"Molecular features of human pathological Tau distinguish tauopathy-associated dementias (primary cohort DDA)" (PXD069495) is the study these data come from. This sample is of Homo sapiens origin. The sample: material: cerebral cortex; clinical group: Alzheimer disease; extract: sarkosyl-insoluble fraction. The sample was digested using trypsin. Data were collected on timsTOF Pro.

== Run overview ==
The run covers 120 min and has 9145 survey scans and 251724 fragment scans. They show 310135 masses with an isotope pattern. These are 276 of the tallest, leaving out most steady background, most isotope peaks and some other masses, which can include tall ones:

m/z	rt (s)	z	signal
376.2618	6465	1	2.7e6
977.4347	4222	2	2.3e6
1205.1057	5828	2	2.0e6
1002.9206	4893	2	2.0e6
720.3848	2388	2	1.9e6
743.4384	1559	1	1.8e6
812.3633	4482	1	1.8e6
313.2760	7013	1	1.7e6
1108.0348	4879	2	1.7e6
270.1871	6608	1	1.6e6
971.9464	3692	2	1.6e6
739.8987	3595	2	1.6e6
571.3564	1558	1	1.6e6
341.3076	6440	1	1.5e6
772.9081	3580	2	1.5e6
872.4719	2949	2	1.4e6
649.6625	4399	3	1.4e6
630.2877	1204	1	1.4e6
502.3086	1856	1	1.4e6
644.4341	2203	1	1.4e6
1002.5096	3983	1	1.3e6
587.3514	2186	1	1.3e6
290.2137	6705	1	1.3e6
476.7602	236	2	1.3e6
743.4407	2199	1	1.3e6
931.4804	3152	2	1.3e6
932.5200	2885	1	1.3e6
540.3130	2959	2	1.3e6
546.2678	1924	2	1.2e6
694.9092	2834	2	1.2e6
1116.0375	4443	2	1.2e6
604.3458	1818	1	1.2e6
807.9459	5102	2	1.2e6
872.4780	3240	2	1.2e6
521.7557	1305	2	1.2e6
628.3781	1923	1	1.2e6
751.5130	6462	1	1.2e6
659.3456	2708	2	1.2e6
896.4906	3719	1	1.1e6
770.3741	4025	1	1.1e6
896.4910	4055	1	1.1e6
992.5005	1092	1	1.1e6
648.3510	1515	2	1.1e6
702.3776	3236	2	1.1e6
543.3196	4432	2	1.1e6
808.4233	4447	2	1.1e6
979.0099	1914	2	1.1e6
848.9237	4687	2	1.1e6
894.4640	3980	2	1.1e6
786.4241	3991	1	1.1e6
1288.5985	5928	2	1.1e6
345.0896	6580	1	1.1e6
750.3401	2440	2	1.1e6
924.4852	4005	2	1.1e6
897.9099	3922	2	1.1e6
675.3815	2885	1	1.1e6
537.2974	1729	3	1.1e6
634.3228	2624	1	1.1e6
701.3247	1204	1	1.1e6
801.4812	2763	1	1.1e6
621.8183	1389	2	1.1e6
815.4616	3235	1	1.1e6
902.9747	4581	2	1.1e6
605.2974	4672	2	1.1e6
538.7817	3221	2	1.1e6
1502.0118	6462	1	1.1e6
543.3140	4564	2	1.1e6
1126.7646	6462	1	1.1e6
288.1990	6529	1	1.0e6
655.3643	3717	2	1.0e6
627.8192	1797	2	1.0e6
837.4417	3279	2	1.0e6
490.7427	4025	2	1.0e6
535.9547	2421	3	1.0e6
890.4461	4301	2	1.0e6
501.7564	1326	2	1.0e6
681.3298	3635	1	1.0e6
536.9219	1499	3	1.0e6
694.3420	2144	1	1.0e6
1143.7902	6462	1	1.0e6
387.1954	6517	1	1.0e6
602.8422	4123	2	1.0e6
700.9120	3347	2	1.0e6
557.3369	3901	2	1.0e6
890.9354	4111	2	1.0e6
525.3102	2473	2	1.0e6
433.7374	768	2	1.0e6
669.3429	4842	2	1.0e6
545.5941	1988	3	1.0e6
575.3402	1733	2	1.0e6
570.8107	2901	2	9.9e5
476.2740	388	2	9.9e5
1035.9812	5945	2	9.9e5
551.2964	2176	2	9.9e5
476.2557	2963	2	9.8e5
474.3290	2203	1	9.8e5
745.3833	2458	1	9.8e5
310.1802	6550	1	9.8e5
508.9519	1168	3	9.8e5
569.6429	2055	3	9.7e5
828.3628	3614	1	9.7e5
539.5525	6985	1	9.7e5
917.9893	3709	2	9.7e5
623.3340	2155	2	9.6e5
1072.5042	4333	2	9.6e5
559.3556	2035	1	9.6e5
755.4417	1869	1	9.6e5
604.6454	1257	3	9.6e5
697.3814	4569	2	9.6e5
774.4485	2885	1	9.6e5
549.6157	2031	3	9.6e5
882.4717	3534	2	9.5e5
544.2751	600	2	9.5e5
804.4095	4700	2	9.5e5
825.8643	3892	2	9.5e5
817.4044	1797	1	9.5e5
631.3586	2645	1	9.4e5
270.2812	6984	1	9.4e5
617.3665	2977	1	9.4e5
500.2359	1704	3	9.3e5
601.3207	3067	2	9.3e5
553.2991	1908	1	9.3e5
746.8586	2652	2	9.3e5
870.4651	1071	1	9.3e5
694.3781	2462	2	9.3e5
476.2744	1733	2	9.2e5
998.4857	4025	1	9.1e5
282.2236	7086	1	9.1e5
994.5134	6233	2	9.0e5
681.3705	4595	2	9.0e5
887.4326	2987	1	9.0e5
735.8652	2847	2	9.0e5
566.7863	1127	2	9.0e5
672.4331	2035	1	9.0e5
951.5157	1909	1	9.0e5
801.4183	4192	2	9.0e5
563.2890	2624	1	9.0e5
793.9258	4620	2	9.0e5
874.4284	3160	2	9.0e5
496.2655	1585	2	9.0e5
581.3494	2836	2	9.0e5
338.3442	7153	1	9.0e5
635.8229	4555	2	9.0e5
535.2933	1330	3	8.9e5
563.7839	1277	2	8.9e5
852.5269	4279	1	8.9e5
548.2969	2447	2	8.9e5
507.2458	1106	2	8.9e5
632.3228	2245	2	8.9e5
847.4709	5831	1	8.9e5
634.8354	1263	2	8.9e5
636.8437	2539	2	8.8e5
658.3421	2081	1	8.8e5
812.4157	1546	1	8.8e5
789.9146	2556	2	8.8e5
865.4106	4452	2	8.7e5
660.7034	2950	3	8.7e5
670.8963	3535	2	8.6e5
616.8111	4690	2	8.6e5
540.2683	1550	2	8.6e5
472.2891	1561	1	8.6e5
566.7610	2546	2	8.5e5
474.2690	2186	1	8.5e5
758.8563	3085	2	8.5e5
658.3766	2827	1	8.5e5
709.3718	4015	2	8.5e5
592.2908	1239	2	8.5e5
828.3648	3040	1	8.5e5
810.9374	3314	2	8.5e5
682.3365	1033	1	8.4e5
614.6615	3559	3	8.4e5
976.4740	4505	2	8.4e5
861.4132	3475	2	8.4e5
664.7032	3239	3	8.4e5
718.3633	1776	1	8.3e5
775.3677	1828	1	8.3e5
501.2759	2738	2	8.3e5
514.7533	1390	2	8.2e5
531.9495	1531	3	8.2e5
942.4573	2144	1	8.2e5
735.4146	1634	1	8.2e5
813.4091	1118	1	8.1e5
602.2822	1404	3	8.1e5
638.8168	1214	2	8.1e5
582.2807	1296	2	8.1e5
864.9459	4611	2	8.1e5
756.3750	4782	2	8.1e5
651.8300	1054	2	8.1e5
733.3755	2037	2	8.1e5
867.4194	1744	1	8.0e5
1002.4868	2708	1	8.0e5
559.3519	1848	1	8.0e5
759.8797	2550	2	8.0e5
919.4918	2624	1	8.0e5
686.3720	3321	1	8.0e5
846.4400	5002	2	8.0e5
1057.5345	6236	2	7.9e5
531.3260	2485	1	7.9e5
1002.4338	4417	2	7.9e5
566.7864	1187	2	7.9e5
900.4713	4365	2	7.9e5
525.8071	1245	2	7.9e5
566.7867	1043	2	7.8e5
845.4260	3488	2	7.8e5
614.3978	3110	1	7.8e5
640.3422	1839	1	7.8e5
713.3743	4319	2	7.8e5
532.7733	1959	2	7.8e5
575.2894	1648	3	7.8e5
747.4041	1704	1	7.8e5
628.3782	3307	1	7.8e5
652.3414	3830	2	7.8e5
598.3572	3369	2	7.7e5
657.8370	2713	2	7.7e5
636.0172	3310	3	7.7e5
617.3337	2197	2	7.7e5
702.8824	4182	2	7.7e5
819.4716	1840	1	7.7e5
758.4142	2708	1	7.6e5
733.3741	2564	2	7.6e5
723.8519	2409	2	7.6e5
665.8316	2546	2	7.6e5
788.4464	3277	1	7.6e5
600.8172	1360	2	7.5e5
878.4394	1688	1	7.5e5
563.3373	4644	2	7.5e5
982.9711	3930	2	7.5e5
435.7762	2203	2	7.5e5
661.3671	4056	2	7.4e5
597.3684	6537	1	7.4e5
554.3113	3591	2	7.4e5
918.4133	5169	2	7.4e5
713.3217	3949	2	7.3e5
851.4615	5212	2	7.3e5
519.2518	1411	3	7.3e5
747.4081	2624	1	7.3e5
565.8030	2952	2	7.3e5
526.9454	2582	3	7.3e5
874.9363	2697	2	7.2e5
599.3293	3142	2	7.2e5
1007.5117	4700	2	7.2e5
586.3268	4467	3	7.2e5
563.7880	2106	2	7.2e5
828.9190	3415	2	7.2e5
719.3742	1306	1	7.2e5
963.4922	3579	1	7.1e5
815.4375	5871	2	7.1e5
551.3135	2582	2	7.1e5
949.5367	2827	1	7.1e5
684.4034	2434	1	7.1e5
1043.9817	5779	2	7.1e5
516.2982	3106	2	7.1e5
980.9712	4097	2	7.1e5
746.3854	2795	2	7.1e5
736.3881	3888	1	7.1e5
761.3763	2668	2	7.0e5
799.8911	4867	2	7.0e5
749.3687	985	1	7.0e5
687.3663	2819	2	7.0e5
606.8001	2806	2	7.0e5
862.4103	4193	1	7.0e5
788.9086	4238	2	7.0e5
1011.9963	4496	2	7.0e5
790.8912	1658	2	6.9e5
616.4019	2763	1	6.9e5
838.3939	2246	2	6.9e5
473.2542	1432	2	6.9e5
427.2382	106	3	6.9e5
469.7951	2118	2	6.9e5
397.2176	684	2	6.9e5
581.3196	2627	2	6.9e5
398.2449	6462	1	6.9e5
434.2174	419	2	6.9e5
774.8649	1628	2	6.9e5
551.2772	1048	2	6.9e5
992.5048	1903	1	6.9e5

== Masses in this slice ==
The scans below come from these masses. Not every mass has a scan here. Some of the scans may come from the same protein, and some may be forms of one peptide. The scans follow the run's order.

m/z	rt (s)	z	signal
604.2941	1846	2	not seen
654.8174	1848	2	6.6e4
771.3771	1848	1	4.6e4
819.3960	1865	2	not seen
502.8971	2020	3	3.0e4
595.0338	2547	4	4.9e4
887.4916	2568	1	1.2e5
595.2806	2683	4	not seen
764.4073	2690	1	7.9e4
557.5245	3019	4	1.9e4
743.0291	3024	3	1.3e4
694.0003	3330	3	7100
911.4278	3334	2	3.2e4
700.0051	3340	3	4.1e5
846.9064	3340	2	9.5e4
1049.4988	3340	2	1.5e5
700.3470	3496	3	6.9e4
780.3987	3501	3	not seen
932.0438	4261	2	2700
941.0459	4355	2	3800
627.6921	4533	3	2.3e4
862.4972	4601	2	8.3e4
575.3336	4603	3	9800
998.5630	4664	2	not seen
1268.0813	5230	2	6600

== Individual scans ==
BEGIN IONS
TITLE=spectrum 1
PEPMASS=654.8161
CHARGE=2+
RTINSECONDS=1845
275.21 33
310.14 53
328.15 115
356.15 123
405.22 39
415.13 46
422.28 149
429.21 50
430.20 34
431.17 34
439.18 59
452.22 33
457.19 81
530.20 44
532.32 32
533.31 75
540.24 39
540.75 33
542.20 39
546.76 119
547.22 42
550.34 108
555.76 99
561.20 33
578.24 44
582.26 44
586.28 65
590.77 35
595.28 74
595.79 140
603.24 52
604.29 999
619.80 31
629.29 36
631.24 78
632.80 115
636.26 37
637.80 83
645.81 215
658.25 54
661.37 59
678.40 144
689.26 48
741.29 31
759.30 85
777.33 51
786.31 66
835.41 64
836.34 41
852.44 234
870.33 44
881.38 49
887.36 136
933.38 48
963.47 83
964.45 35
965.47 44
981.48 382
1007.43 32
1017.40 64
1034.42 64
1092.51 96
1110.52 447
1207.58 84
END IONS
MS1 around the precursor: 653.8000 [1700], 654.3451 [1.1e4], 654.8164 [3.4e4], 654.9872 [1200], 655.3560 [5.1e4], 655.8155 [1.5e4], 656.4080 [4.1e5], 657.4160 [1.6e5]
Fragment ions: {"275.21": "y2", "422.28": "y3", "550.34": "y4", "678.40": "y5", "852.44": "y6", "981.48": "y7", "1110.52": "y8", "555.76": "y8++", "1207.58": "y9", "604.29": "y9++", "328.15": "b3", "457.19": "b4", "631.24": "b5", "759.30": "b6", "887.36": "b7", "1034.42": "b8", "532.32": "y4-H2O", "533.31": "y4-NH3", "661.37": "y5-NH3", "835.41": "y6-NH3", "963.47": "y7-H2O", "964.45": "y7-NH3", "1092.51": "y8-H2O", "546.76": "y8-H2O++", "595.28": "y9-H2O++", "595.79": "y9-NH3++", "310.14": "b3-H2O", "439.18": "b4-H2O", "741.29": "b6-H2O", "870.33": "b7-NH3", "1017.40": "b8-NH3", "603.24": "a5", "645.81": "parent-H2O++", "356.15": "internal PEE", "431.17": "internal C(pam)QQ", "578.24": "internal C(pam)QQF", "658.25": "internal PEEC(pam)Q", "786.31": "internal PEEC(pam)QQ"}
Top hit: TPEEC(pam)QQFKK [99%]

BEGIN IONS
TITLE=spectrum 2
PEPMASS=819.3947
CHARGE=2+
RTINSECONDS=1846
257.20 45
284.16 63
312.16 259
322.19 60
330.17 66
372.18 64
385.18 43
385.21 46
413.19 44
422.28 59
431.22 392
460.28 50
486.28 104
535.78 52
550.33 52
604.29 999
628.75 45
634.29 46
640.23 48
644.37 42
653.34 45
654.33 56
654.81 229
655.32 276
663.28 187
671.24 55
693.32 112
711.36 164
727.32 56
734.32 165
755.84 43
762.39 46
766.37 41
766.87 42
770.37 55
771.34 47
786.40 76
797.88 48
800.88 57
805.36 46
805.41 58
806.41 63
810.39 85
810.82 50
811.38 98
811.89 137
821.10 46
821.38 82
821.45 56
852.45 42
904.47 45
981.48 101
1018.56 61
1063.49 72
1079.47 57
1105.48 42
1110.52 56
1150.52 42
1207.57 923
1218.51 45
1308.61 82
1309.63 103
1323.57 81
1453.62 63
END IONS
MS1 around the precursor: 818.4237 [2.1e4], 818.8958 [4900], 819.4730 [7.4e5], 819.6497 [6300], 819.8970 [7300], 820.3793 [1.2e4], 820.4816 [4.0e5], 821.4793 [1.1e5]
Compared with scan 1, the neutral mass is about 329.16 Da heavier. Shared peaks include that scan's y3, y4, y6, y7, y8, y9 and y9++.
Fragment ions: {"422.28": "y3", "550.33": "y4", "852.45": "y6", "981.48": "y7", "1110.52": "y8", "1207.57": "y9", "604.29": "y9++", "1308.61": "y10", "654.81": "y10++", "711.36": "y11++", "330.17": "b3", "431.22": "b4", "257.20": "y2-H2O", "312.16": "b3-H2O", "810.39": "parent-H2O++", "655.32": "y10++ 13C"}
Top hit: DTLTPEEC(pam)QQFKK [99%]

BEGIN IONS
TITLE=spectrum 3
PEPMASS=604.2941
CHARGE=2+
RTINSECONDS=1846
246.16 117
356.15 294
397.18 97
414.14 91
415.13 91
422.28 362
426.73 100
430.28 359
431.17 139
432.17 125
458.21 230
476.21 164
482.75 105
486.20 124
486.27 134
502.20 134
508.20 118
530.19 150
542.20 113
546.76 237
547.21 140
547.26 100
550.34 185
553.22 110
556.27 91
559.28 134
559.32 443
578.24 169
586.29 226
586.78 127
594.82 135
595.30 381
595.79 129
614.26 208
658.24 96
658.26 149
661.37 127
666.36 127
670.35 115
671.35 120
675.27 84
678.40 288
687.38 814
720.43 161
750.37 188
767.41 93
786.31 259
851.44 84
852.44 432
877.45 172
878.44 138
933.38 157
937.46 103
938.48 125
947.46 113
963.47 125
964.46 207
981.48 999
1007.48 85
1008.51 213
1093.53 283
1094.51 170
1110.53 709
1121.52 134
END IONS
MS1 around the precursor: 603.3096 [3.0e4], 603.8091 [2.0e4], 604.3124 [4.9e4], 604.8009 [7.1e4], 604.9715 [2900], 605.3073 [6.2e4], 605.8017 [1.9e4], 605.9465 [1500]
Compared with scan 1, the neutral mass is about 101.04 Da lighter. Shared peaks include that scan's y3, y4, y5, y6, y7 and y8. Shifted by that mass: scan 1's b4 to 356.15 (b3 here), b5 to 530.19 (b4 here), b6 to 658.26 (b5 here), b7 to 786.31 (b6 here), b8 to 933.38 (b7 here).
Fragment ions: {"422.28": "y3", "550.34": "y4", "678.40": "y5", "852.44": "y6", "426.73": "y6++", "981.48": "y7", "1110.53": "y8", "356.15": "b3", "530.19": "b4", "658.26": "b5", "786.31": "b6", "933.38": "b7", "661.37": "y5-NH3", "963.47": "y7-H2O", "964.46": "y7-NH3", "546.76": "y8-H2O++", "547.26": "y8-NH3++", "502.20": "a4", "595.30": "parent-H2O++", "595.79": "parent-NH3++", "431.17": "internal C(pam)QQ", "578.24": "internal C(pam)QQF"}
Top hit: PEEC(pam)QQFKK [99%]

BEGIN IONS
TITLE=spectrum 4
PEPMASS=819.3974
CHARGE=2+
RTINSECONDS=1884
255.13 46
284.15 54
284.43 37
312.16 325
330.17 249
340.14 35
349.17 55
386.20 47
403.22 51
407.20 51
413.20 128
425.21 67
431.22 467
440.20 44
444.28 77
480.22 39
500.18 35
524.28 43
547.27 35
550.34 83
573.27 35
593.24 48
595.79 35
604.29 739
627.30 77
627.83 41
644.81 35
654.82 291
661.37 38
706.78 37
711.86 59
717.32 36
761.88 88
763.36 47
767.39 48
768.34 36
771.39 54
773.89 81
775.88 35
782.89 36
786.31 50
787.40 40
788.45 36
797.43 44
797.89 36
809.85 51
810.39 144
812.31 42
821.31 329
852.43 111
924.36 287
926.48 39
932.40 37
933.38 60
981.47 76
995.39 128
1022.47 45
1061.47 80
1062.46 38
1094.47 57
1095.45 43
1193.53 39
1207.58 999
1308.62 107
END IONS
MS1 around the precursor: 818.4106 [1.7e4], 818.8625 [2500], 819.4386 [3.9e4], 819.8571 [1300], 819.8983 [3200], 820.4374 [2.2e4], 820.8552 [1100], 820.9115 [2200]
Same precursor as scan 2. Shared peaks include that scan's b4, y4, y6, y7, y9, y9++, y10 and y10++.
Fragment ions: {"550.34": "y4", "852.43": "y6", "981.47": "y7", "1207.58": "y9", "604.29": "y9++", "1308.62": "y10", "654.82": "y10++", "761.88": "y12++", "330.17": "b3", "431.22": "b4", "661.37": "y5-NH3", "312.16": "b3-H2O", "413.20": "b4-H2O", "768.34": "b7-H2O", "403.22": "a4", "810.39": "parent-H2O++", "786.31": "internal PEEC(pam)QQ"}
Top hit: DTLTPEEC(pam)QQFKK [99%]

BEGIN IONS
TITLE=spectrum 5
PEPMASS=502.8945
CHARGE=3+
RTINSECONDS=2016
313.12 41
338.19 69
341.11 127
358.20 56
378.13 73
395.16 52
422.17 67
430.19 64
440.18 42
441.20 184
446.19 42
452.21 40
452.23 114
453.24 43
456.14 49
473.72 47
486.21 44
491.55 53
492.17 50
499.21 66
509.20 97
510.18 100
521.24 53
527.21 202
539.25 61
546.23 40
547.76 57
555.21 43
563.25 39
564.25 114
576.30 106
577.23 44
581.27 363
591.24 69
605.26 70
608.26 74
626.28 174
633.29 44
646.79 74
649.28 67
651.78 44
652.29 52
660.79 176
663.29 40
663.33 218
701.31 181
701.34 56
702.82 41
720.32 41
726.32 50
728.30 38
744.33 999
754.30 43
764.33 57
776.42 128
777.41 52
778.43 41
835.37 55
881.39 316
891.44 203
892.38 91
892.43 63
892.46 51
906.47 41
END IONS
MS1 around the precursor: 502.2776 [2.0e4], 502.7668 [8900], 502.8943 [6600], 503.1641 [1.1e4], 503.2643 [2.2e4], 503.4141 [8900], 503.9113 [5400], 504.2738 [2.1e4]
Fragment ions: {"338.19": "y2", "452.23": "y3", "581.27": "y4", "744.33": "y5", "881.39": "y6", "441.20": "y6++", "547.76": "y8++", "646.79": "y10++", "527.21": "b5", "626.28": "b6", "563.25": "y4-H2O", "564.25": "y4-NH3", "726.32": "y5-H2O", "539.25": "y8-NH3++", "395.16": "b4-H2O", "509.20": "b5-H2O", "510.18": "b5-NH3", "608.26": "b6-H2O", "499.21": "a5"}
Top hit: DVTN(-nh3)NVHYENYR [45%]; alternatively DVTNN(-nh3)VHYENYR [30%]; alternatively anything else [25%]

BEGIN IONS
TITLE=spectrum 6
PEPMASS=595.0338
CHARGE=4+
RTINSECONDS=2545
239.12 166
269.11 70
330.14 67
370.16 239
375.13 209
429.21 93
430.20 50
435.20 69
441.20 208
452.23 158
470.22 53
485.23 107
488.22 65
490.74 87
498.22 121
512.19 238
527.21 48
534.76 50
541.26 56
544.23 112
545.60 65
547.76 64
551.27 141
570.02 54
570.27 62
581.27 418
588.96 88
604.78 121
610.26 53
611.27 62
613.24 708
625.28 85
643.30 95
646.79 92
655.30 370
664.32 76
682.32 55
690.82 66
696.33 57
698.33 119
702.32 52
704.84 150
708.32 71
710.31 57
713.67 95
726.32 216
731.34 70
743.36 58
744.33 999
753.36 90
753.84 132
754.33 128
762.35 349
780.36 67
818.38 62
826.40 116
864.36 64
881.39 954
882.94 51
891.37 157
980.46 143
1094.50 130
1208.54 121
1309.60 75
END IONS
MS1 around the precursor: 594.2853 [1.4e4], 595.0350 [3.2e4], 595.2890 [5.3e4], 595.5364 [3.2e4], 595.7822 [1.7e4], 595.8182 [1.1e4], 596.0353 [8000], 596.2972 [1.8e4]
Fragment ions: {"452.23": "y3", "581.27": "y4", "744.33": "y5", "881.39": "y6", "441.20": "y6++", "980.46": "y7", "490.74": "y7++", "1094.50": "y8", "547.76": "y8++", "1208.54": "y9", "604.78": "y9++", "1309.60": "y10", "655.30": "y10++", "704.84": "y11++", "470.22": "y11+++", "762.35": "y12++", "826.40": "y13++", "551.27": "y13+++", "882.94": "y14++", "588.96": "y14+++", "713.67": "y17+++", "239.12": "b2", "370.16": "b3", "498.22": "b4", "613.24": "b5", "726.32": "b6", "485.23": "b8++", "534.76": "b9++", "435.20": "y3-NH3", "864.36": "y6-NH3", "646.79": "y10-NH3++", "696.33": "y11-NH3++", "753.84": "y12-NH3++", "708.32": "b6-H2O", "690.82": "b12-NH3++", "698.33": "a6", "269.11": "internal HM", "330.14": "internal TNN", "375.13": "internal MQD", "429.21": "internal VTNN", "430.20": "internal DVTN", "488.22": "internal MQDL", "512.19": "internal HMQD"}
Top hit: THMQDLKDVTNNVHYENYR [99%]

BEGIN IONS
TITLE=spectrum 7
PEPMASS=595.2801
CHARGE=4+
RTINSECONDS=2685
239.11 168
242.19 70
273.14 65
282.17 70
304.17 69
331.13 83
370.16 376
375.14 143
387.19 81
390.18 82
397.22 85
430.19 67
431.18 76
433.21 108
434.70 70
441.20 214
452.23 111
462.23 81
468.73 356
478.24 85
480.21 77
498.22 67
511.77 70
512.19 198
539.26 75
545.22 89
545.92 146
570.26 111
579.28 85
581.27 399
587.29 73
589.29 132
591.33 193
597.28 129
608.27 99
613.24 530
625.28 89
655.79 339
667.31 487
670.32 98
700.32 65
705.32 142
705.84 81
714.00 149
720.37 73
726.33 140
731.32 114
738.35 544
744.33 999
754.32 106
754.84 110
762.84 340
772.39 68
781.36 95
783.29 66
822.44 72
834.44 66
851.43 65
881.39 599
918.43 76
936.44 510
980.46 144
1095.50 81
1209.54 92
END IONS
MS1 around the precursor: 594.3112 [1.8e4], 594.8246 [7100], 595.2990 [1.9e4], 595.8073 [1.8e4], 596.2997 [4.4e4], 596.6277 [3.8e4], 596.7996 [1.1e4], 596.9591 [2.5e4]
Compared with scan 6, this peptide measures about 0.99 Da heavier. Recurring here: that scan's b5, b6, y3, y4, y5, y6, y6++ and y7. Moved by the same mass, divided by the ion's charge: scan 6's y8 to 1095.50, y9 to 1209.54, y10++ to 655.79, y11++ to 705.32, y12++ to 762.84.
Fragment ions: {"452.23": "y3", "581.27": "y4", "744.33": "y5", "881.39": "y6", "441.20": "y6++", "980.46": "y7", "1095.50": "y8", "1209.54": "y9", "655.79": "y10++", "705.32": "y11++", "762.84": "y12++", "589.29": "y14+++", "670.32": "y16+++", "714.00": "y17+++", "239.11": "b2", "370.16": "b3", "498.22": "b4", "613.24": "b5", "726.33": "b6", "754.32": "y12-NH3++", "242.19": "internal LK", "331.13": "internal TNN(deam)", "375.14": "internal MQD", "430.19": "internal DVTN", "512.19": "internal HMQD"}
Top hit: THMQDLKDVTNN(deam)VHYENYR [75%]; alternatively THMQDLKDVTN(deam)NVHYENYR [25%]

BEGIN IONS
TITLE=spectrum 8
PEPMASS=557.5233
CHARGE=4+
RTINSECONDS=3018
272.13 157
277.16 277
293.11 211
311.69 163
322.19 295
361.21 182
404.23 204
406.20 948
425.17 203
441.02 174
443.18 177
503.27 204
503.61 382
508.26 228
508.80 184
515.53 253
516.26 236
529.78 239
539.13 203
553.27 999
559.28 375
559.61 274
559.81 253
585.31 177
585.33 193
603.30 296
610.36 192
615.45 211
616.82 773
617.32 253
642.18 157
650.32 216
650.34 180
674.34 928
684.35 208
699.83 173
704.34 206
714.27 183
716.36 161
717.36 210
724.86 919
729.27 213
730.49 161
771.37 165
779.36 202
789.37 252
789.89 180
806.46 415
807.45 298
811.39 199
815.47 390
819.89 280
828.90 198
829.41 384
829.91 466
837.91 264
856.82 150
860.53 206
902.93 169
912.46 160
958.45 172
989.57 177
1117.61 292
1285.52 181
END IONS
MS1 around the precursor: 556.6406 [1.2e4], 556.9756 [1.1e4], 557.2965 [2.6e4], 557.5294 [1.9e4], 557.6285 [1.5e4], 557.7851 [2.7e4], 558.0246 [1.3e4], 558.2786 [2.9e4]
Fragment ions: {"615.45": "y5", "730.49": "y6", "1117.61": "y9", "616.82": "y10++", "674.34": "y11++", "724.86": "y12++", "789.37": "y13++", "837.91": "y14++", "277.16": "b2", "406.20": "b3", "553.27": "b4", "650.32": "b5", "779.36": "b6", "716.36": "y12-NH3++", "828.90": "y14-H2O++", "829.41": "y14-NH3++", "902.93": "y15-NH3++", "293.11": "internal YE", "443.18": "internal PETD", "829.91": "y14-NH3++ 13C"}
Top hit: IYEFPETDDEEEN(deam)KLVKK [95%]

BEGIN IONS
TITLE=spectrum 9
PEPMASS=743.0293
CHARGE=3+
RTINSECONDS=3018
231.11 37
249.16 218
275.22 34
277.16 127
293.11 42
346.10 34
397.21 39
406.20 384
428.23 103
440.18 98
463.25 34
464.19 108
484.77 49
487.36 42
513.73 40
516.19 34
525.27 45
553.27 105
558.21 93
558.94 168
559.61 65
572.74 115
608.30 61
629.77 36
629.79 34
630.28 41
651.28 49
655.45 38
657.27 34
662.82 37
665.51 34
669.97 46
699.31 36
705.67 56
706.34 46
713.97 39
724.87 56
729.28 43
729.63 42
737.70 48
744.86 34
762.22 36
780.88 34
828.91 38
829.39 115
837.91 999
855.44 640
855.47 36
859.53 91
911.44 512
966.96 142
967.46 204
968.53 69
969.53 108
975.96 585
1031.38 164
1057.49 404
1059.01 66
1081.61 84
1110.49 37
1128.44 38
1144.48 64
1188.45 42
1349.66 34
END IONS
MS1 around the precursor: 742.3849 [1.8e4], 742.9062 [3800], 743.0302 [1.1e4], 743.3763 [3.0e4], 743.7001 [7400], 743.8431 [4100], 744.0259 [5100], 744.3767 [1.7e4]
Same neutral mass as scan 8, at another charge and at about the same time. The peaks in common include scan 8's b2, b3, b4, y12++ and y14++.
Fragment ions: {"487.36": "y4", "859.53": "y7", "724.87": "y12++", "837.91": "y14++", "911.44": "y15++", "975.96": "y16++", "1057.49": "y17++", "277.16": "b2", "406.20": "b3", "553.27": "b4", "828.91": "y14-H2O++", "829.39": "y14-NH3++", "966.96": "y16-H2O++", "967.46": "y16-NH3++", "249.16": "a2", "525.27": "a4", "440.18": "internal YEF", "558.21": "internal PETDD"}
Top hit: IYEFPETDDEEEN(deam)KLVKK [85%]; alternatively anything else [15%]

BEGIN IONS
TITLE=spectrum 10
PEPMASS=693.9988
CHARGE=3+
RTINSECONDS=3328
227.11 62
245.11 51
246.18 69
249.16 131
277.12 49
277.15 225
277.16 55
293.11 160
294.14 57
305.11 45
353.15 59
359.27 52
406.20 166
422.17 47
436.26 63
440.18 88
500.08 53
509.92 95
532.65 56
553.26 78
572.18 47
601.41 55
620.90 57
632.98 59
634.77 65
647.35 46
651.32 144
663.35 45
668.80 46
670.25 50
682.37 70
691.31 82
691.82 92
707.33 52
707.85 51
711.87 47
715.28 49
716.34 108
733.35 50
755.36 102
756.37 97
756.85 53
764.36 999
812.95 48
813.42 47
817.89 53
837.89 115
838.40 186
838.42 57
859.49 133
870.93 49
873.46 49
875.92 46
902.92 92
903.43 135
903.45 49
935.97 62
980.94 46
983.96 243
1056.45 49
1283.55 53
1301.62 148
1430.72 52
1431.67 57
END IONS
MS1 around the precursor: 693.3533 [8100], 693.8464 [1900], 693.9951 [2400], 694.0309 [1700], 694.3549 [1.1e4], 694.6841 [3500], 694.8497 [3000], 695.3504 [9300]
Fragment ions: {"246.18": "y2", "359.27": "y3", "601.41": "y5", "859.49": "y7", "1301.62": "y11", "651.32": "y11++", "764.36": "y13++", "837.89": "y14++", "983.96": "y16++", "277.15": "b2", "406.20": "b3", "553.26": "b4", "755.36": "y13-H2O++", "249.16": "a2", "277.12": "internal EF", "293.11": "internal YE", "422.17": "internal YEF-H2O", "440.18": "internal YEF", "838.40": "y14++ 13C"}
Top hit: IYEFPET(-h2o)DDEEENKLVK [30%]; alternatively IYEFPETD(-h2o)DEEENKLVK [20%]; alternatively IYEFPETDD(-h2o)EEENKLVK [20%]; alternatively IYEFPETDDE(-h2o)EENKLVK [15%]

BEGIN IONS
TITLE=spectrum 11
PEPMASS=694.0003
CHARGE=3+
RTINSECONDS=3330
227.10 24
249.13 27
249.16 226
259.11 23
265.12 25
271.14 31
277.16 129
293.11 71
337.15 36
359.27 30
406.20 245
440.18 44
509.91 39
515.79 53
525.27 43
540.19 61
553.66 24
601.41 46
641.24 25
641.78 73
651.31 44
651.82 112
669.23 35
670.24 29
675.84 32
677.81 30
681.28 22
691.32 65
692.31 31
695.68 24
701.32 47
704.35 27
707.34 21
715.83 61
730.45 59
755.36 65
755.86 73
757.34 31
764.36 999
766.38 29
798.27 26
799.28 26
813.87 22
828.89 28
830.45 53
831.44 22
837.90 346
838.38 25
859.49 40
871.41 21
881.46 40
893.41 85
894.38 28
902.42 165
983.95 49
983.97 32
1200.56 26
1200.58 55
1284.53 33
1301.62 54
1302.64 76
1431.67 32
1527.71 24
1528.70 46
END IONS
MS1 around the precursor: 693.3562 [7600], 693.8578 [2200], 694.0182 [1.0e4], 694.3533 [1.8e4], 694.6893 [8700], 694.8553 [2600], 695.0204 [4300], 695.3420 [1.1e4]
Fragment ions: {"359.27": "y3", "601.41": "y5", "730.45": "y6", "859.49": "y7", "1200.58": "y10", "1301.62": "y11", "651.31": "y11++", "715.83": "y12++", "1527.71": "y13", "764.36": "y13++", "837.90": "y14++", "902.42": "y15++", "983.95": "y16++", "277.16": "b2", "406.20": "b3", "707.34": "y12-NH3++", "755.36": "y13-H2O++", "755.86": "y13-NH3++", "828.89": "y14-H2O++", "893.41": "y15-H2O++", "249.16": "a2", "227.10": "internal PE", "265.12": "internal YE-CO", "293.11": "internal YE", "440.18": "internal YEF", "540.19": "internal PETD(-h2o)D"}
Top hit: IYEFPETD(-h2o)DEEENKLVK [30%]; alternatively IYEFPETDD(-h2o)EEENKLVK [30%]; alternatively IYEFPETDDE(-h2o)EENKLVK [25%]; alternatively IYEFPET(-h2o)DDEEENKLVK [5%]

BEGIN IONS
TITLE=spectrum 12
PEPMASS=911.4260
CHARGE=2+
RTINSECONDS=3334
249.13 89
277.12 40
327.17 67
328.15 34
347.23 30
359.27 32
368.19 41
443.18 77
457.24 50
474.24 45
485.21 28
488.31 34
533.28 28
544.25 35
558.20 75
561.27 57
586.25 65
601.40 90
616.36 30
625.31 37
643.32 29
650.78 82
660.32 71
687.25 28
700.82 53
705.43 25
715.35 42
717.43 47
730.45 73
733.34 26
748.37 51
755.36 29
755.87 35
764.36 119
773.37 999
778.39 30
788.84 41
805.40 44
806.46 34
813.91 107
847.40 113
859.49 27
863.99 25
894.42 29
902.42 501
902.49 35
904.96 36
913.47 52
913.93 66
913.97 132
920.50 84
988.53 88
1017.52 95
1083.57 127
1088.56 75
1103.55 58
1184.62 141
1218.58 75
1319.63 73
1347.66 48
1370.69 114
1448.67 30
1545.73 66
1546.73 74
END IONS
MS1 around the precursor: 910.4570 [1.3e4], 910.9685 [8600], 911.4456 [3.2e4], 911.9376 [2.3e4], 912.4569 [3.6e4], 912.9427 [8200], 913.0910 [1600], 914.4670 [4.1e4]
Fragment ions: {"359.27": "y3", "601.40": "y5", "730.45": "y6", "859.49": "y7", "988.53": "y8", "1103.55": "y9", "1218.58": "y10", "1319.63": "y11", "660.32": "y11++", "1448.67": "y12", "1545.73": "y13", "773.37": "y13++", "277.12": "b2", "788.84": "b13++", "764.36": "y13-H2O++", "485.21": "b4-H2O", "586.25": "b5-H2O", "249.13": "a2", "902.42": "parent-H2O++", "443.18": "internal PETD", "558.20": "internal PETDD", "687.25": "internal PETDDE", "1546.73": "y13 13C"}
Top hit: EFPETDDEEENKLVK [99%]

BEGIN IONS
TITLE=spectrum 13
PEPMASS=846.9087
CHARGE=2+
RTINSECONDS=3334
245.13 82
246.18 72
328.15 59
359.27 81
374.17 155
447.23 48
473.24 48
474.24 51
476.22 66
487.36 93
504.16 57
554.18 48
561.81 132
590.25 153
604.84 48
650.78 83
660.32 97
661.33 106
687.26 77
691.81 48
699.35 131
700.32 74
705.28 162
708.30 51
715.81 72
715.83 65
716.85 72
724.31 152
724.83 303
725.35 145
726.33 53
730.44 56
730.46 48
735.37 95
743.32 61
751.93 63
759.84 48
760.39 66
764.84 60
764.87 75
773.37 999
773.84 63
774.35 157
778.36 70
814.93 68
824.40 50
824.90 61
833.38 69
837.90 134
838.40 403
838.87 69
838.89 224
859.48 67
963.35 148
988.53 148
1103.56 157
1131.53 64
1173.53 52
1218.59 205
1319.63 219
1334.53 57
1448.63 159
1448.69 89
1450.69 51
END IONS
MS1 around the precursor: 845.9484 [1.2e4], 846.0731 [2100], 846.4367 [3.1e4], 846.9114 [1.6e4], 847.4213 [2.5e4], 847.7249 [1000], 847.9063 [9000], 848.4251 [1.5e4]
Compared with scan 12, the neutral mass is about 129.03 Da lighter. Recurring here: that scan's y7, y8, y9, y10, y11, y11++, y12 and y13++. Moved by the same mass, divided by the ion's charge: that scan's b13++ to 724.31 (b12++ here).
Fragment ions: {"246.18": "y2", "359.27": "y3", "487.36": "y4", "730.44": "y6", "859.48": "y7", "988.53": "y8", "1103.56": "y9", "1218.59": "y10", "1319.63": "y11", "660.32": "y11++", "1448.69": "y12", "724.83": "y12++", "773.37": "y13++", "245.13": "b2", "374.17": "b3", "590.25": "b5", "705.28": "b6", "963.35": "b8", "1334.53": "b11", "724.31": "b12++", "773.84": "b13++", "715.83": "y12-H2O++", "687.26": "b6-H2O", "715.81": "b12-NH3++", "764.84": "b13-H2O++", "837.90": "parent-H2O++", "838.40": "parent-NH3++", "328.15": "internal PET"}
Top hit: FPETDDEEENKLVK [99%]

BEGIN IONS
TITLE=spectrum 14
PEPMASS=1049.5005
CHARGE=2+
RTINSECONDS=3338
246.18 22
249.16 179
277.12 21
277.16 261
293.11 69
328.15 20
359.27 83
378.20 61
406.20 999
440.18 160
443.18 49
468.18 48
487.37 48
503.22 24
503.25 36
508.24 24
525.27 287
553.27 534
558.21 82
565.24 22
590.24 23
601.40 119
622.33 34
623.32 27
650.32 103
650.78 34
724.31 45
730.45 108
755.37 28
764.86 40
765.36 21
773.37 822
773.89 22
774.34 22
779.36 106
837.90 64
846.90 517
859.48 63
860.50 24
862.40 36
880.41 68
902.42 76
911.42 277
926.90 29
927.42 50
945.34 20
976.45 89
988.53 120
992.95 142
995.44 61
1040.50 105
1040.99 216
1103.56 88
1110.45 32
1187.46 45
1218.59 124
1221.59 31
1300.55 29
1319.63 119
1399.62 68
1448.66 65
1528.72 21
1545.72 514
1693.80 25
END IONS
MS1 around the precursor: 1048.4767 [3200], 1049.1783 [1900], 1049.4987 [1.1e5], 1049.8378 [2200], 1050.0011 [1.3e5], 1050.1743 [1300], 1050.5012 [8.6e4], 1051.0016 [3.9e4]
Against scan 12, this peptide measures about 276.15 Da heavier. Recurring here: that scan's y7, y8, y9, y10, y11, y12, y13 and y13++. Shifted by that mass, divided by the ion's charge: that scan's b2 to 553.27 (b4 here), b13++ to 926.90 (b15++ here).
Fragment ions: {"246.18": "y2", "359.27": "y3", "487.37": "y4", "601.40": "y5", "730.45": "y6", "859.48": "y7", "988.53": "y8", "1103.56": "y9", "1218.59": "y10", "1319.63": "y11", "1448.66": "y12", "1545.72": "y13", "773.37": "y13++", "846.90": "y14++", "911.42": "y15++", "992.95": "y16++", "277.16": "b2", "406.20": "b3", "553.27": "b4", "650.32": "b5", "779.36": "b6", "880.41": "b7", "995.44": "b8", "1110.45": "b9", "926.90": "b15++", "976.45": "b16++", "1528.72": "y13-NH3", "764.86": "y13-NH3++", "837.90": "y14-H2O++", "902.42": "y15-H2O++", "862.40": "b7-H2O", "249.16": "a2", "378.20": "a3", "525.27": "a4", "1040.50": "parent-H2O++", "1040.99": "parent-NH3++", "277.12": "internal EF", "293.11": "internal YE", "328.15": "internal PET", "440.18": "internal YEF", "443.18": "internal PETD", "558.21": "internal PETDD"}
Top hit: IYEFPETDDEEENKLVK [99%]

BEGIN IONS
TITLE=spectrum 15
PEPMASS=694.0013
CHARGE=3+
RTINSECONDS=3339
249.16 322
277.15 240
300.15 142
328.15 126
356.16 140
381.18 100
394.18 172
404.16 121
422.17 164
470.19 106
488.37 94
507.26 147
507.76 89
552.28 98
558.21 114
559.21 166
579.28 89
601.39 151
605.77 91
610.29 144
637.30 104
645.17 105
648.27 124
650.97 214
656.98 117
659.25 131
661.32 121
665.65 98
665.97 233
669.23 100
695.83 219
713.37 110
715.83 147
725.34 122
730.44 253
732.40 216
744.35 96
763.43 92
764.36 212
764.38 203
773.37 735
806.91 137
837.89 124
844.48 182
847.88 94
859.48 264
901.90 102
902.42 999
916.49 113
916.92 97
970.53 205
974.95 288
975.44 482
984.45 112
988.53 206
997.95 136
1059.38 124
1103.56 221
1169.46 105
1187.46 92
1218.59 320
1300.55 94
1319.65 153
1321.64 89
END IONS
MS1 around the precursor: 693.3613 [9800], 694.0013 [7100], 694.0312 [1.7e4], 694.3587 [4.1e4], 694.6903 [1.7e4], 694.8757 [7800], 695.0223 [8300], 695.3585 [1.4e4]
Relative to scan 14, the neutral mass is about 18.00 Da lighter. Shared peaks include scan 14's b2, y5, y6, y7, y8, y9, y10 and y11. Shifted by that mass, divided by the ion's charge: that scan's y13++ to 764.36, y14++ to 837.89, y15++ to 902.42.
Fragment ions: {"601.39": "y5", "730.44": "y6", "859.48": "y7", "988.53": "y8", "1103.56": "y9", "552.28": "y9++", "1218.59": "y10", "1319.65": "y11", "715.83": "y12++", "764.36": "y13++", "837.89": "y14++", "902.42": "y15++", "277.15": "b2", "970.53": "y8-H2O", "974.95": "y16-H2O++", "975.44": "y16-NH3++", "249.16": "a2", "356.16": "internal FPE(-h2o)", "669.23": "internal PE(-h2o)TDDE"}
Top hit: IYEFPE(-h2o)TDDEEENKLVK [65%]; alternatively IYEFPET(-h2o)DDEEENKLVK [20%]; alternatively anything else [15%]

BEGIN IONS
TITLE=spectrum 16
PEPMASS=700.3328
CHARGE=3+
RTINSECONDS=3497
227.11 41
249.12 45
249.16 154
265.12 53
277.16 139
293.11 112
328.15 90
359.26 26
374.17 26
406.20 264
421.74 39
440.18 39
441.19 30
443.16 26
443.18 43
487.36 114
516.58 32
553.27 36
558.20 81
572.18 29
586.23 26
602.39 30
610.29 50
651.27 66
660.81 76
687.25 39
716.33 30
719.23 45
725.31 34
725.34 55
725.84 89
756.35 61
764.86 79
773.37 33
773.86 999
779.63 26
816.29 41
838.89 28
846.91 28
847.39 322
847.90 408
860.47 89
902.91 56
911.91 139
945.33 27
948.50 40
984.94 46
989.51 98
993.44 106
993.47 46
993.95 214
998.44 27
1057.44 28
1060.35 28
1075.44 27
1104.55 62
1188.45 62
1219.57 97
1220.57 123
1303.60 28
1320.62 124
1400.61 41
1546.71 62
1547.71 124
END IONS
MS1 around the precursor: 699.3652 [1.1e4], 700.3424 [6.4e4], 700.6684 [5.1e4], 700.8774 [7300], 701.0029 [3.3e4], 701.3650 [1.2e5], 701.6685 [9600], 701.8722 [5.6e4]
Compared with scan 14, this peptide measures about 0.99 Da heavier. Recurring here: that scan's b2, b3, b4, y3 and y4. Shifted by that mass: scan 14's y5 to 602.39, y7 to 860.47, y8 to 989.51, y9 to 1104.55, y10 to 1219.57.
Fragment ions: {"359.26": "y3", "487.36": "y4", "602.39": "y5", "860.47": "y7", "989.51": "y8", "1104.55": "y9", "1219.57": "y10", "610.29": "y10++", "1320.62": "y11", "660.81": "y11++", "725.34": "y12++", "1546.71": "y13", "773.86": "y13++", "847.39": "y14++", "911.91": "y15++", "993.44": "y16++", "277.16": "b2", "406.20": "b3", "553.27": "b4", "421.74": "y7-H2O++", "1303.60": "y11-NH3", "716.33": "y12-H2O++", "764.86": "y13-H2O++", "838.89": "y14-NH3++", "902.91": "y15-H2O++", "984.94": "y16-NH3++", "249.16": "a2", "265.12": "internal YE-CO", "293.11": "internal YE", "328.15": "internal PET", "440.18": "internal YEF", "443.18": "internal PETD", "558.20": "internal PETDD", "687.25": "internal PETDDE", "725.84": "y12++ 13C", "847.90": "y14++ 13C", "993.95": "y16++ 13C", "1220.57": "y10 13C"}
Top hit: IYEFPETDDEEEN(deam)KLVK [99%]

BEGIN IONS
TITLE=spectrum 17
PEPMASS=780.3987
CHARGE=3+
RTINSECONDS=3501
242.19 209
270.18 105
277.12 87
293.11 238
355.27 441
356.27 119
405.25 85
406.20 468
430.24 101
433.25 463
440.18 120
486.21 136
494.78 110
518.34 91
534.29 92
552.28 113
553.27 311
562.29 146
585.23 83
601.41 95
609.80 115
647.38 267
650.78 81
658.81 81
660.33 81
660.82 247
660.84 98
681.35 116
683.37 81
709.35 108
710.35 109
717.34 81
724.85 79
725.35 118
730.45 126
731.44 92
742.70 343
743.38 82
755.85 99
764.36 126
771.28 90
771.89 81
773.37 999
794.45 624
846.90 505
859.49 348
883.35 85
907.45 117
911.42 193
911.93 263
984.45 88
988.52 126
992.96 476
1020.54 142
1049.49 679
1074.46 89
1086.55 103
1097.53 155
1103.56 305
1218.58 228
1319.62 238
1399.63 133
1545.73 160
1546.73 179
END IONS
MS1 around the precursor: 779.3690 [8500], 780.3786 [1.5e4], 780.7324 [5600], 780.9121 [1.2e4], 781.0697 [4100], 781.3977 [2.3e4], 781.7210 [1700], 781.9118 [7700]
Against scan 14, this peptide measures about 241.19 Da heavier. The peaks in common include scan 14's y9, y10, y11, y13, y13++, y14++, y15++ and y16++. Shifted by that mass: that scan's b2 to 518.34 (b4 here), b3 to 647.38 (b5 here), b4 to 794.45 (b6 here), b6 to 1020.54 (b8 here).
Fragment ions: {"601.41": "y5", "730.45": "y6", "859.49": "y7", "430.24": "y7++", "988.52": "y8", "494.78": "y8++", "1103.56": "y9", "552.28": "y9++", "1218.58": "y10", "609.80": "y10++", "1319.62": "y11", "660.33": "y11++", "724.85": "y12++", "1545.73": "y13", "773.37": "y13++", "846.90": "y14++", "911.42": "y15++", "992.96": "y16++", "1049.49": "y17++", "742.70": "y18+++", "242.19": "b2", "355.27": "b3", "518.34": "b4", "647.38": "b5", "794.45": "b6", "1020.54": "b8", "1086.55": "y9-NH3", "764.36": "y13-H2O++", "984.45": "y16-NH3++", "277.12": "internal EF", "293.11": "internal YE", "405.25": "internal KIY", "406.20": "internal IYE", "440.18": "internal YEF", "534.29": "internal KIYE", "553.27": "internal IYEF", "725.35": "y12++ 13C", "911.93": "y15++ 13C", "1546.73": "y13 13C"}
Top hit: IKIYEFPETDDEEENKLVK [99%]

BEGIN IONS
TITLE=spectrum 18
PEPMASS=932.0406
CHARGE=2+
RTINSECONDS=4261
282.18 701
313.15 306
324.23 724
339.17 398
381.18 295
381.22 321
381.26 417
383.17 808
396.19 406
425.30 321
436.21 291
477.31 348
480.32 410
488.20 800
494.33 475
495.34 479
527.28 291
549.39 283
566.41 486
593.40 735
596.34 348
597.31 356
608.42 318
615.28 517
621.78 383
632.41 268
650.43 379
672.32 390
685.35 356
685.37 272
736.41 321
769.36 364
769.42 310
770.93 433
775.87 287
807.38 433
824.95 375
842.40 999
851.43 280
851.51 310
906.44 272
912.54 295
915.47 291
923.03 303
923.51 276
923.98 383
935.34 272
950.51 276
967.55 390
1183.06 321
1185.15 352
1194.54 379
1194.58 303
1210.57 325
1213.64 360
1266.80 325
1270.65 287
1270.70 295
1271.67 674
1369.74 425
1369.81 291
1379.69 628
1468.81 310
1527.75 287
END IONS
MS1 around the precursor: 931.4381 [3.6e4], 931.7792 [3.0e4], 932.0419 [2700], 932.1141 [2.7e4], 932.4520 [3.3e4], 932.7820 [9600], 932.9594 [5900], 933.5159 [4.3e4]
Fragment ions: {"685.35": "y6", "1213.64": "y11", "1270.65": "y12", "1369.74": "y13", "685.37": "y13++", "1468.81": "y14", "324.23": "b3", "494.33": "b5", "593.40": "b6", "650.43": "b7", "851.51": "b9", "632.41": "b7-H2O", "923.03": "parent-H2O++", "923.51": "parent-NH3++", "480.32": "internal PLAVV"}
Top hit: LPLAVVGSNTIIEVN(-nh3)GKR [35%]; alternatively anything else [65%]

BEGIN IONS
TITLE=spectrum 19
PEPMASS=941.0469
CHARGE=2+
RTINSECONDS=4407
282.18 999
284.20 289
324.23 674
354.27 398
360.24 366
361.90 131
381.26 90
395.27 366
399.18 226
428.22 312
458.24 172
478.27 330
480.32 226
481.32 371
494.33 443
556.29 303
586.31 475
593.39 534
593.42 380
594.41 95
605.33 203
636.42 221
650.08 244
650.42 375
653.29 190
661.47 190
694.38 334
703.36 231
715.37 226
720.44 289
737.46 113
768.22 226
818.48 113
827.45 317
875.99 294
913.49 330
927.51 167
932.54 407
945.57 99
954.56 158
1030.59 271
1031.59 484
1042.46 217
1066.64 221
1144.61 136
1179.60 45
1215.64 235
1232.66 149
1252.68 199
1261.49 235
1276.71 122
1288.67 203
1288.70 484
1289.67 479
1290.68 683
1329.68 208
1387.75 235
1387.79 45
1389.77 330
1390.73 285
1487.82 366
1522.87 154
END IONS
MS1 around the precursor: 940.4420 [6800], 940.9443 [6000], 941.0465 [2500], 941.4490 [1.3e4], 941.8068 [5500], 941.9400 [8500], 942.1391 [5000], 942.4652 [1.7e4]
Fragment ions: {"360.24": "y3", "703.36": "y6", "1030.59": "y9", "1288.70": "y12", "1387.75": "y13", "694.38": "y13++", "324.23": "b3", "395.27": "b4", "494.33": "b5", "593.39": "b6", "650.42": "b7", "737.46": "b8", "458.24": "y4-NH3", "827.45": "y16-NH3++", "875.99": "y17-NH3++", "932.54": "parent-NH3++"}
Top hit: LPLAVVGSNTIIEVN(deam)GKR [98%]

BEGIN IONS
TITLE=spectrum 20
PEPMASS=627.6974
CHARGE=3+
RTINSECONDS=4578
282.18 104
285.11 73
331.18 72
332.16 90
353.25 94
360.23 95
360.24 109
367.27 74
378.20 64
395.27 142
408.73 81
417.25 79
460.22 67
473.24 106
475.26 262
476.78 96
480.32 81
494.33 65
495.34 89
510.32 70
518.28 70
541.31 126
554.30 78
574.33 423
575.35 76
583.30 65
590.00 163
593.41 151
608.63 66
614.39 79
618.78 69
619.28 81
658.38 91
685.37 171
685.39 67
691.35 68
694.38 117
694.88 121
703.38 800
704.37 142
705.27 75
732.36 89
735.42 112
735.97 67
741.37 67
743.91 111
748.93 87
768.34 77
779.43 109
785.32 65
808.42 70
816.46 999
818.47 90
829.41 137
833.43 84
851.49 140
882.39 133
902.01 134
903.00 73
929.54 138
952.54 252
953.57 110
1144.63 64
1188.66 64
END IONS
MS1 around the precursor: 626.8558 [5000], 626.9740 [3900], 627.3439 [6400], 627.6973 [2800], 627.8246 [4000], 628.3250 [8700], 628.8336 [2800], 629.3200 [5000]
Same neutral mass as scan 19, at another charge, but 3 min later. Shared peaks include that scan's b4, b5, b6, y3, y6 and y13++.
Fragment ions: {"360.23": "y3", "475.26": "y4", "574.33": "y5", "703.38": "y6", "816.46": "y7", "408.73": "y7++", "929.54": "y8", "1144.63": "y10", "694.38": "y13++", "743.91": "y14++", "779.43": "y15++", "590.00": "y17+++", "395.27": "b4", "494.33": "b5", "593.41": "b6", "851.49": "b9", "952.54": "b10", "685.37": "y6-H2O", "367.27": "a4", "282.18": "internal PLA", "480.32": "internal PLAVV", "694.88": "y13++ 13C"}
Top hit: LPLAVVGSNTIIEVN(deam)GKR [90%]

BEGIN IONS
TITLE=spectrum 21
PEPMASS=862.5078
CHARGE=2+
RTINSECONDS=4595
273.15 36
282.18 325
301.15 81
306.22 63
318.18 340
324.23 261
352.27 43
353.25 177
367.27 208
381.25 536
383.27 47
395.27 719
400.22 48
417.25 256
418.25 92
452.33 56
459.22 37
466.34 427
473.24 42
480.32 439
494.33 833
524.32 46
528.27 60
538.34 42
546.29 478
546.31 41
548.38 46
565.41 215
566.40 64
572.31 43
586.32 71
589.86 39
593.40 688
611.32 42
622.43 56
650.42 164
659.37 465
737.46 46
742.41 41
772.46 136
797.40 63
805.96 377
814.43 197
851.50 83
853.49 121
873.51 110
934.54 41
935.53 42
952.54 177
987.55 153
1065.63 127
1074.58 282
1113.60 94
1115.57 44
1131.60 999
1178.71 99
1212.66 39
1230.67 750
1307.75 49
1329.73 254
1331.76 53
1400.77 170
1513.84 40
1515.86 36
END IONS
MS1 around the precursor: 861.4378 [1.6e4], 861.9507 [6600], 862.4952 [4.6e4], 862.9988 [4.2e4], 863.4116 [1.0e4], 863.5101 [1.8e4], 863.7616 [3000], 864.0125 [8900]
Relative to scan 20, the neutral mass is about 157.07 Da lighter. Recurring here: scan 20's b4, b5, b6, b9 and b10. Shifted by that mass: scan 20's y7 to 659.37 (y6 here), y8 to 772.46 (y7 here), y10 to 987.55 (y9 here).
Fragment ions: {"318.18": "y3", "417.25": "y4", "546.29": "y5", "659.37": "y6", "772.46": "y7", "873.51": "y8", "987.55": "y9", "1074.58": "y10", "1131.60": "y11", "1230.67": "y12", "1329.73": "y13", "1400.77": "y14", "1513.84": "y15", "805.96": "y16++", "324.23": "b3", "395.27": "b4", "494.33": "b5", "593.40": "b6", "650.42": "b7", "737.46": "b8", "851.50": "b9", "952.54": "b10", "1065.63": "b11", "1178.71": "b12", "1307.75": "b13", "301.15": "y3-NH3", "400.22": "y4-NH3", "528.27": "y5-H2O", "1113.60": "y11-H2O", "1212.66": "y12-H2O", "306.22": "b3-H2O", "934.54": "b10-H2O", "935.53": "b10-NH3", "367.27": "a4", "466.34": "a5", "565.41": "a6", "622.43": "a7", "853.49": "parent-H2O++", "282.18": "internal PLA", "381.25": "internal PLAV", "480.32": "internal PLAVV"}
Top hit: LPLAVVGSNTIIEVNGK [99%]

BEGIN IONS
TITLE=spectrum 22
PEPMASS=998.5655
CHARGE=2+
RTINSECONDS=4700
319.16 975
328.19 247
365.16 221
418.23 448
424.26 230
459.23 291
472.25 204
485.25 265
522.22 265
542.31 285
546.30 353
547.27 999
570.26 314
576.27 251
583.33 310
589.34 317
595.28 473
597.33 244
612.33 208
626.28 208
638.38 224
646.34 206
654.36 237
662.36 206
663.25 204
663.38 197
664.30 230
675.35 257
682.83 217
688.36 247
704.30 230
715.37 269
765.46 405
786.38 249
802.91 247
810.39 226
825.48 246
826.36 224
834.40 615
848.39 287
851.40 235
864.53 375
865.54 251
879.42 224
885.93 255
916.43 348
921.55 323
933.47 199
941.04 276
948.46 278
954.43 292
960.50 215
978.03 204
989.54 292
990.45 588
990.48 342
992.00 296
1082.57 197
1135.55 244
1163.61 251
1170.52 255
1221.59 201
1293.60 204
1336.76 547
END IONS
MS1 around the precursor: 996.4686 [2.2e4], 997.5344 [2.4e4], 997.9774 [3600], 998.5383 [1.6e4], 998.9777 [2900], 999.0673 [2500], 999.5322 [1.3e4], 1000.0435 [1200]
Fragment ions: none
Top hit: not identified

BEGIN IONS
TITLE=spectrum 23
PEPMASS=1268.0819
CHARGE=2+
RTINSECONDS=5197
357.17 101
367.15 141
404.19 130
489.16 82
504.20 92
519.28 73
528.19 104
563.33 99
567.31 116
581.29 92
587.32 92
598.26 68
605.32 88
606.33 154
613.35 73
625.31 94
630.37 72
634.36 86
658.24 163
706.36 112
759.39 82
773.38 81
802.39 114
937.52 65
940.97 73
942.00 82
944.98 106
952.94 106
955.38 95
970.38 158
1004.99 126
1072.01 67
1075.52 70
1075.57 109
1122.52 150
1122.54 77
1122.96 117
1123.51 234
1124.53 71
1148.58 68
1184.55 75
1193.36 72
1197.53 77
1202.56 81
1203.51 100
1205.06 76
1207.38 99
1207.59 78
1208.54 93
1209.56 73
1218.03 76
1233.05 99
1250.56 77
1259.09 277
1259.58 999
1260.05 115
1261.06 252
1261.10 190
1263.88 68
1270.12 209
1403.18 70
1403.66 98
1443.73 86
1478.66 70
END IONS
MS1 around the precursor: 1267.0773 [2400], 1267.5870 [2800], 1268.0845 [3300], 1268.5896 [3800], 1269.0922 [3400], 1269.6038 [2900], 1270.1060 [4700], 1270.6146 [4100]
Fragment ions: {"1075.52": "y8", "1122.52": "y19++", "802.39": "b7", "1259.09": "parent-H2O++", "1259.58": "parent-NH3++", "357.17": "internal GVAE"}
Top hit: QYPWGVAEVEN(deam)GEHC(pam)DFTILR [25%]; alternatively anything else [75%]

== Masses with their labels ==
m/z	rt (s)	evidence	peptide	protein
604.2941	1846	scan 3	PEEC(pam)QQFKK	SEPTIN7
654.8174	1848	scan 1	TPEEC(pam)QQFKK	SEPTIN7
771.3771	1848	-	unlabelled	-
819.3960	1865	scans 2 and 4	DTLTPEEC(pam)QQFKK	SEPTIN7
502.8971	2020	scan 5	DVTN(-nh3)NVHYENYR (only a guess)	SEPTIN7, if the peptide is right
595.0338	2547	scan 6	THMQDLKDVTNNVHYENYR	SEPTIN7
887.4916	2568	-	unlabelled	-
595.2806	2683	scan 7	THMQDLKDVTNN(deam)VHYENYR (site uncertain)	SEPTIN7
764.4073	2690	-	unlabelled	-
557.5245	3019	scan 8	IYEFPETDDEEEN(deam)KLVKK	SEPTIN7
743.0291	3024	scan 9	IYEFPETDDEEEN(deam)KLVKK	SEPTIN7
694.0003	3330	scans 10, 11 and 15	IYEFPE(-h2o)TDDEEENKLVK (site uncertain)	SEPTIN7
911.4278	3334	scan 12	EFPETDDEEENKLVK	SEPTIN7
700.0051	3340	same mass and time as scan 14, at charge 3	IYEFPETDDEEENKLVK	SEPTIN7
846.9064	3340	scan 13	FPETDDEEENKLVK	SEPTIN7
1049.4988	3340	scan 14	IYEFPETDDEEENKLVK	SEPTIN7
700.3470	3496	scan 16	IYEFPETDDEEEN(deam)KLVK	SEPTIN7
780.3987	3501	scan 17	IKIYEFPETDDEEENKLVK	SEPTIN7
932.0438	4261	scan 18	LPLAVVGSNTIIEVN(-nh3)GKR (only a guess)	SEPTIN7, if the peptide is right
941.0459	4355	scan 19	LPLAVVGSNTIIEVN(deam)GKR	SEPTIN7
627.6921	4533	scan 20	LPLAVVGSNTIIEVN(deam)GKR	SEPTIN7
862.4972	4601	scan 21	LPLAVVGSNTIIEVNGK	SEPTIN7
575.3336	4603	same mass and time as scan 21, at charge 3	LPLAVVGSNTIIEVNGK	SEPTIN7
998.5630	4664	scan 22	unlabelled	-
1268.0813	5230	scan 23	QYPWGVAEVEN(deam)GEHC(pam)DFTILR (only a guess)	SEPTIN7, if the peptide is right

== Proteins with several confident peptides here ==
- Scans 1, 2, 3, 4, 6, 7, 8, 9, 10, 11, 12, 13, 14, 15, 16, 17, 19, 20 and 21: 11 peptides of Septin-7 (SEPTIN7, Q16181). These scans cover residues 197-209, 220-239, 244-261 and 292-310 of its 437 residues. Scans 5, 18 and 23 may belong here too.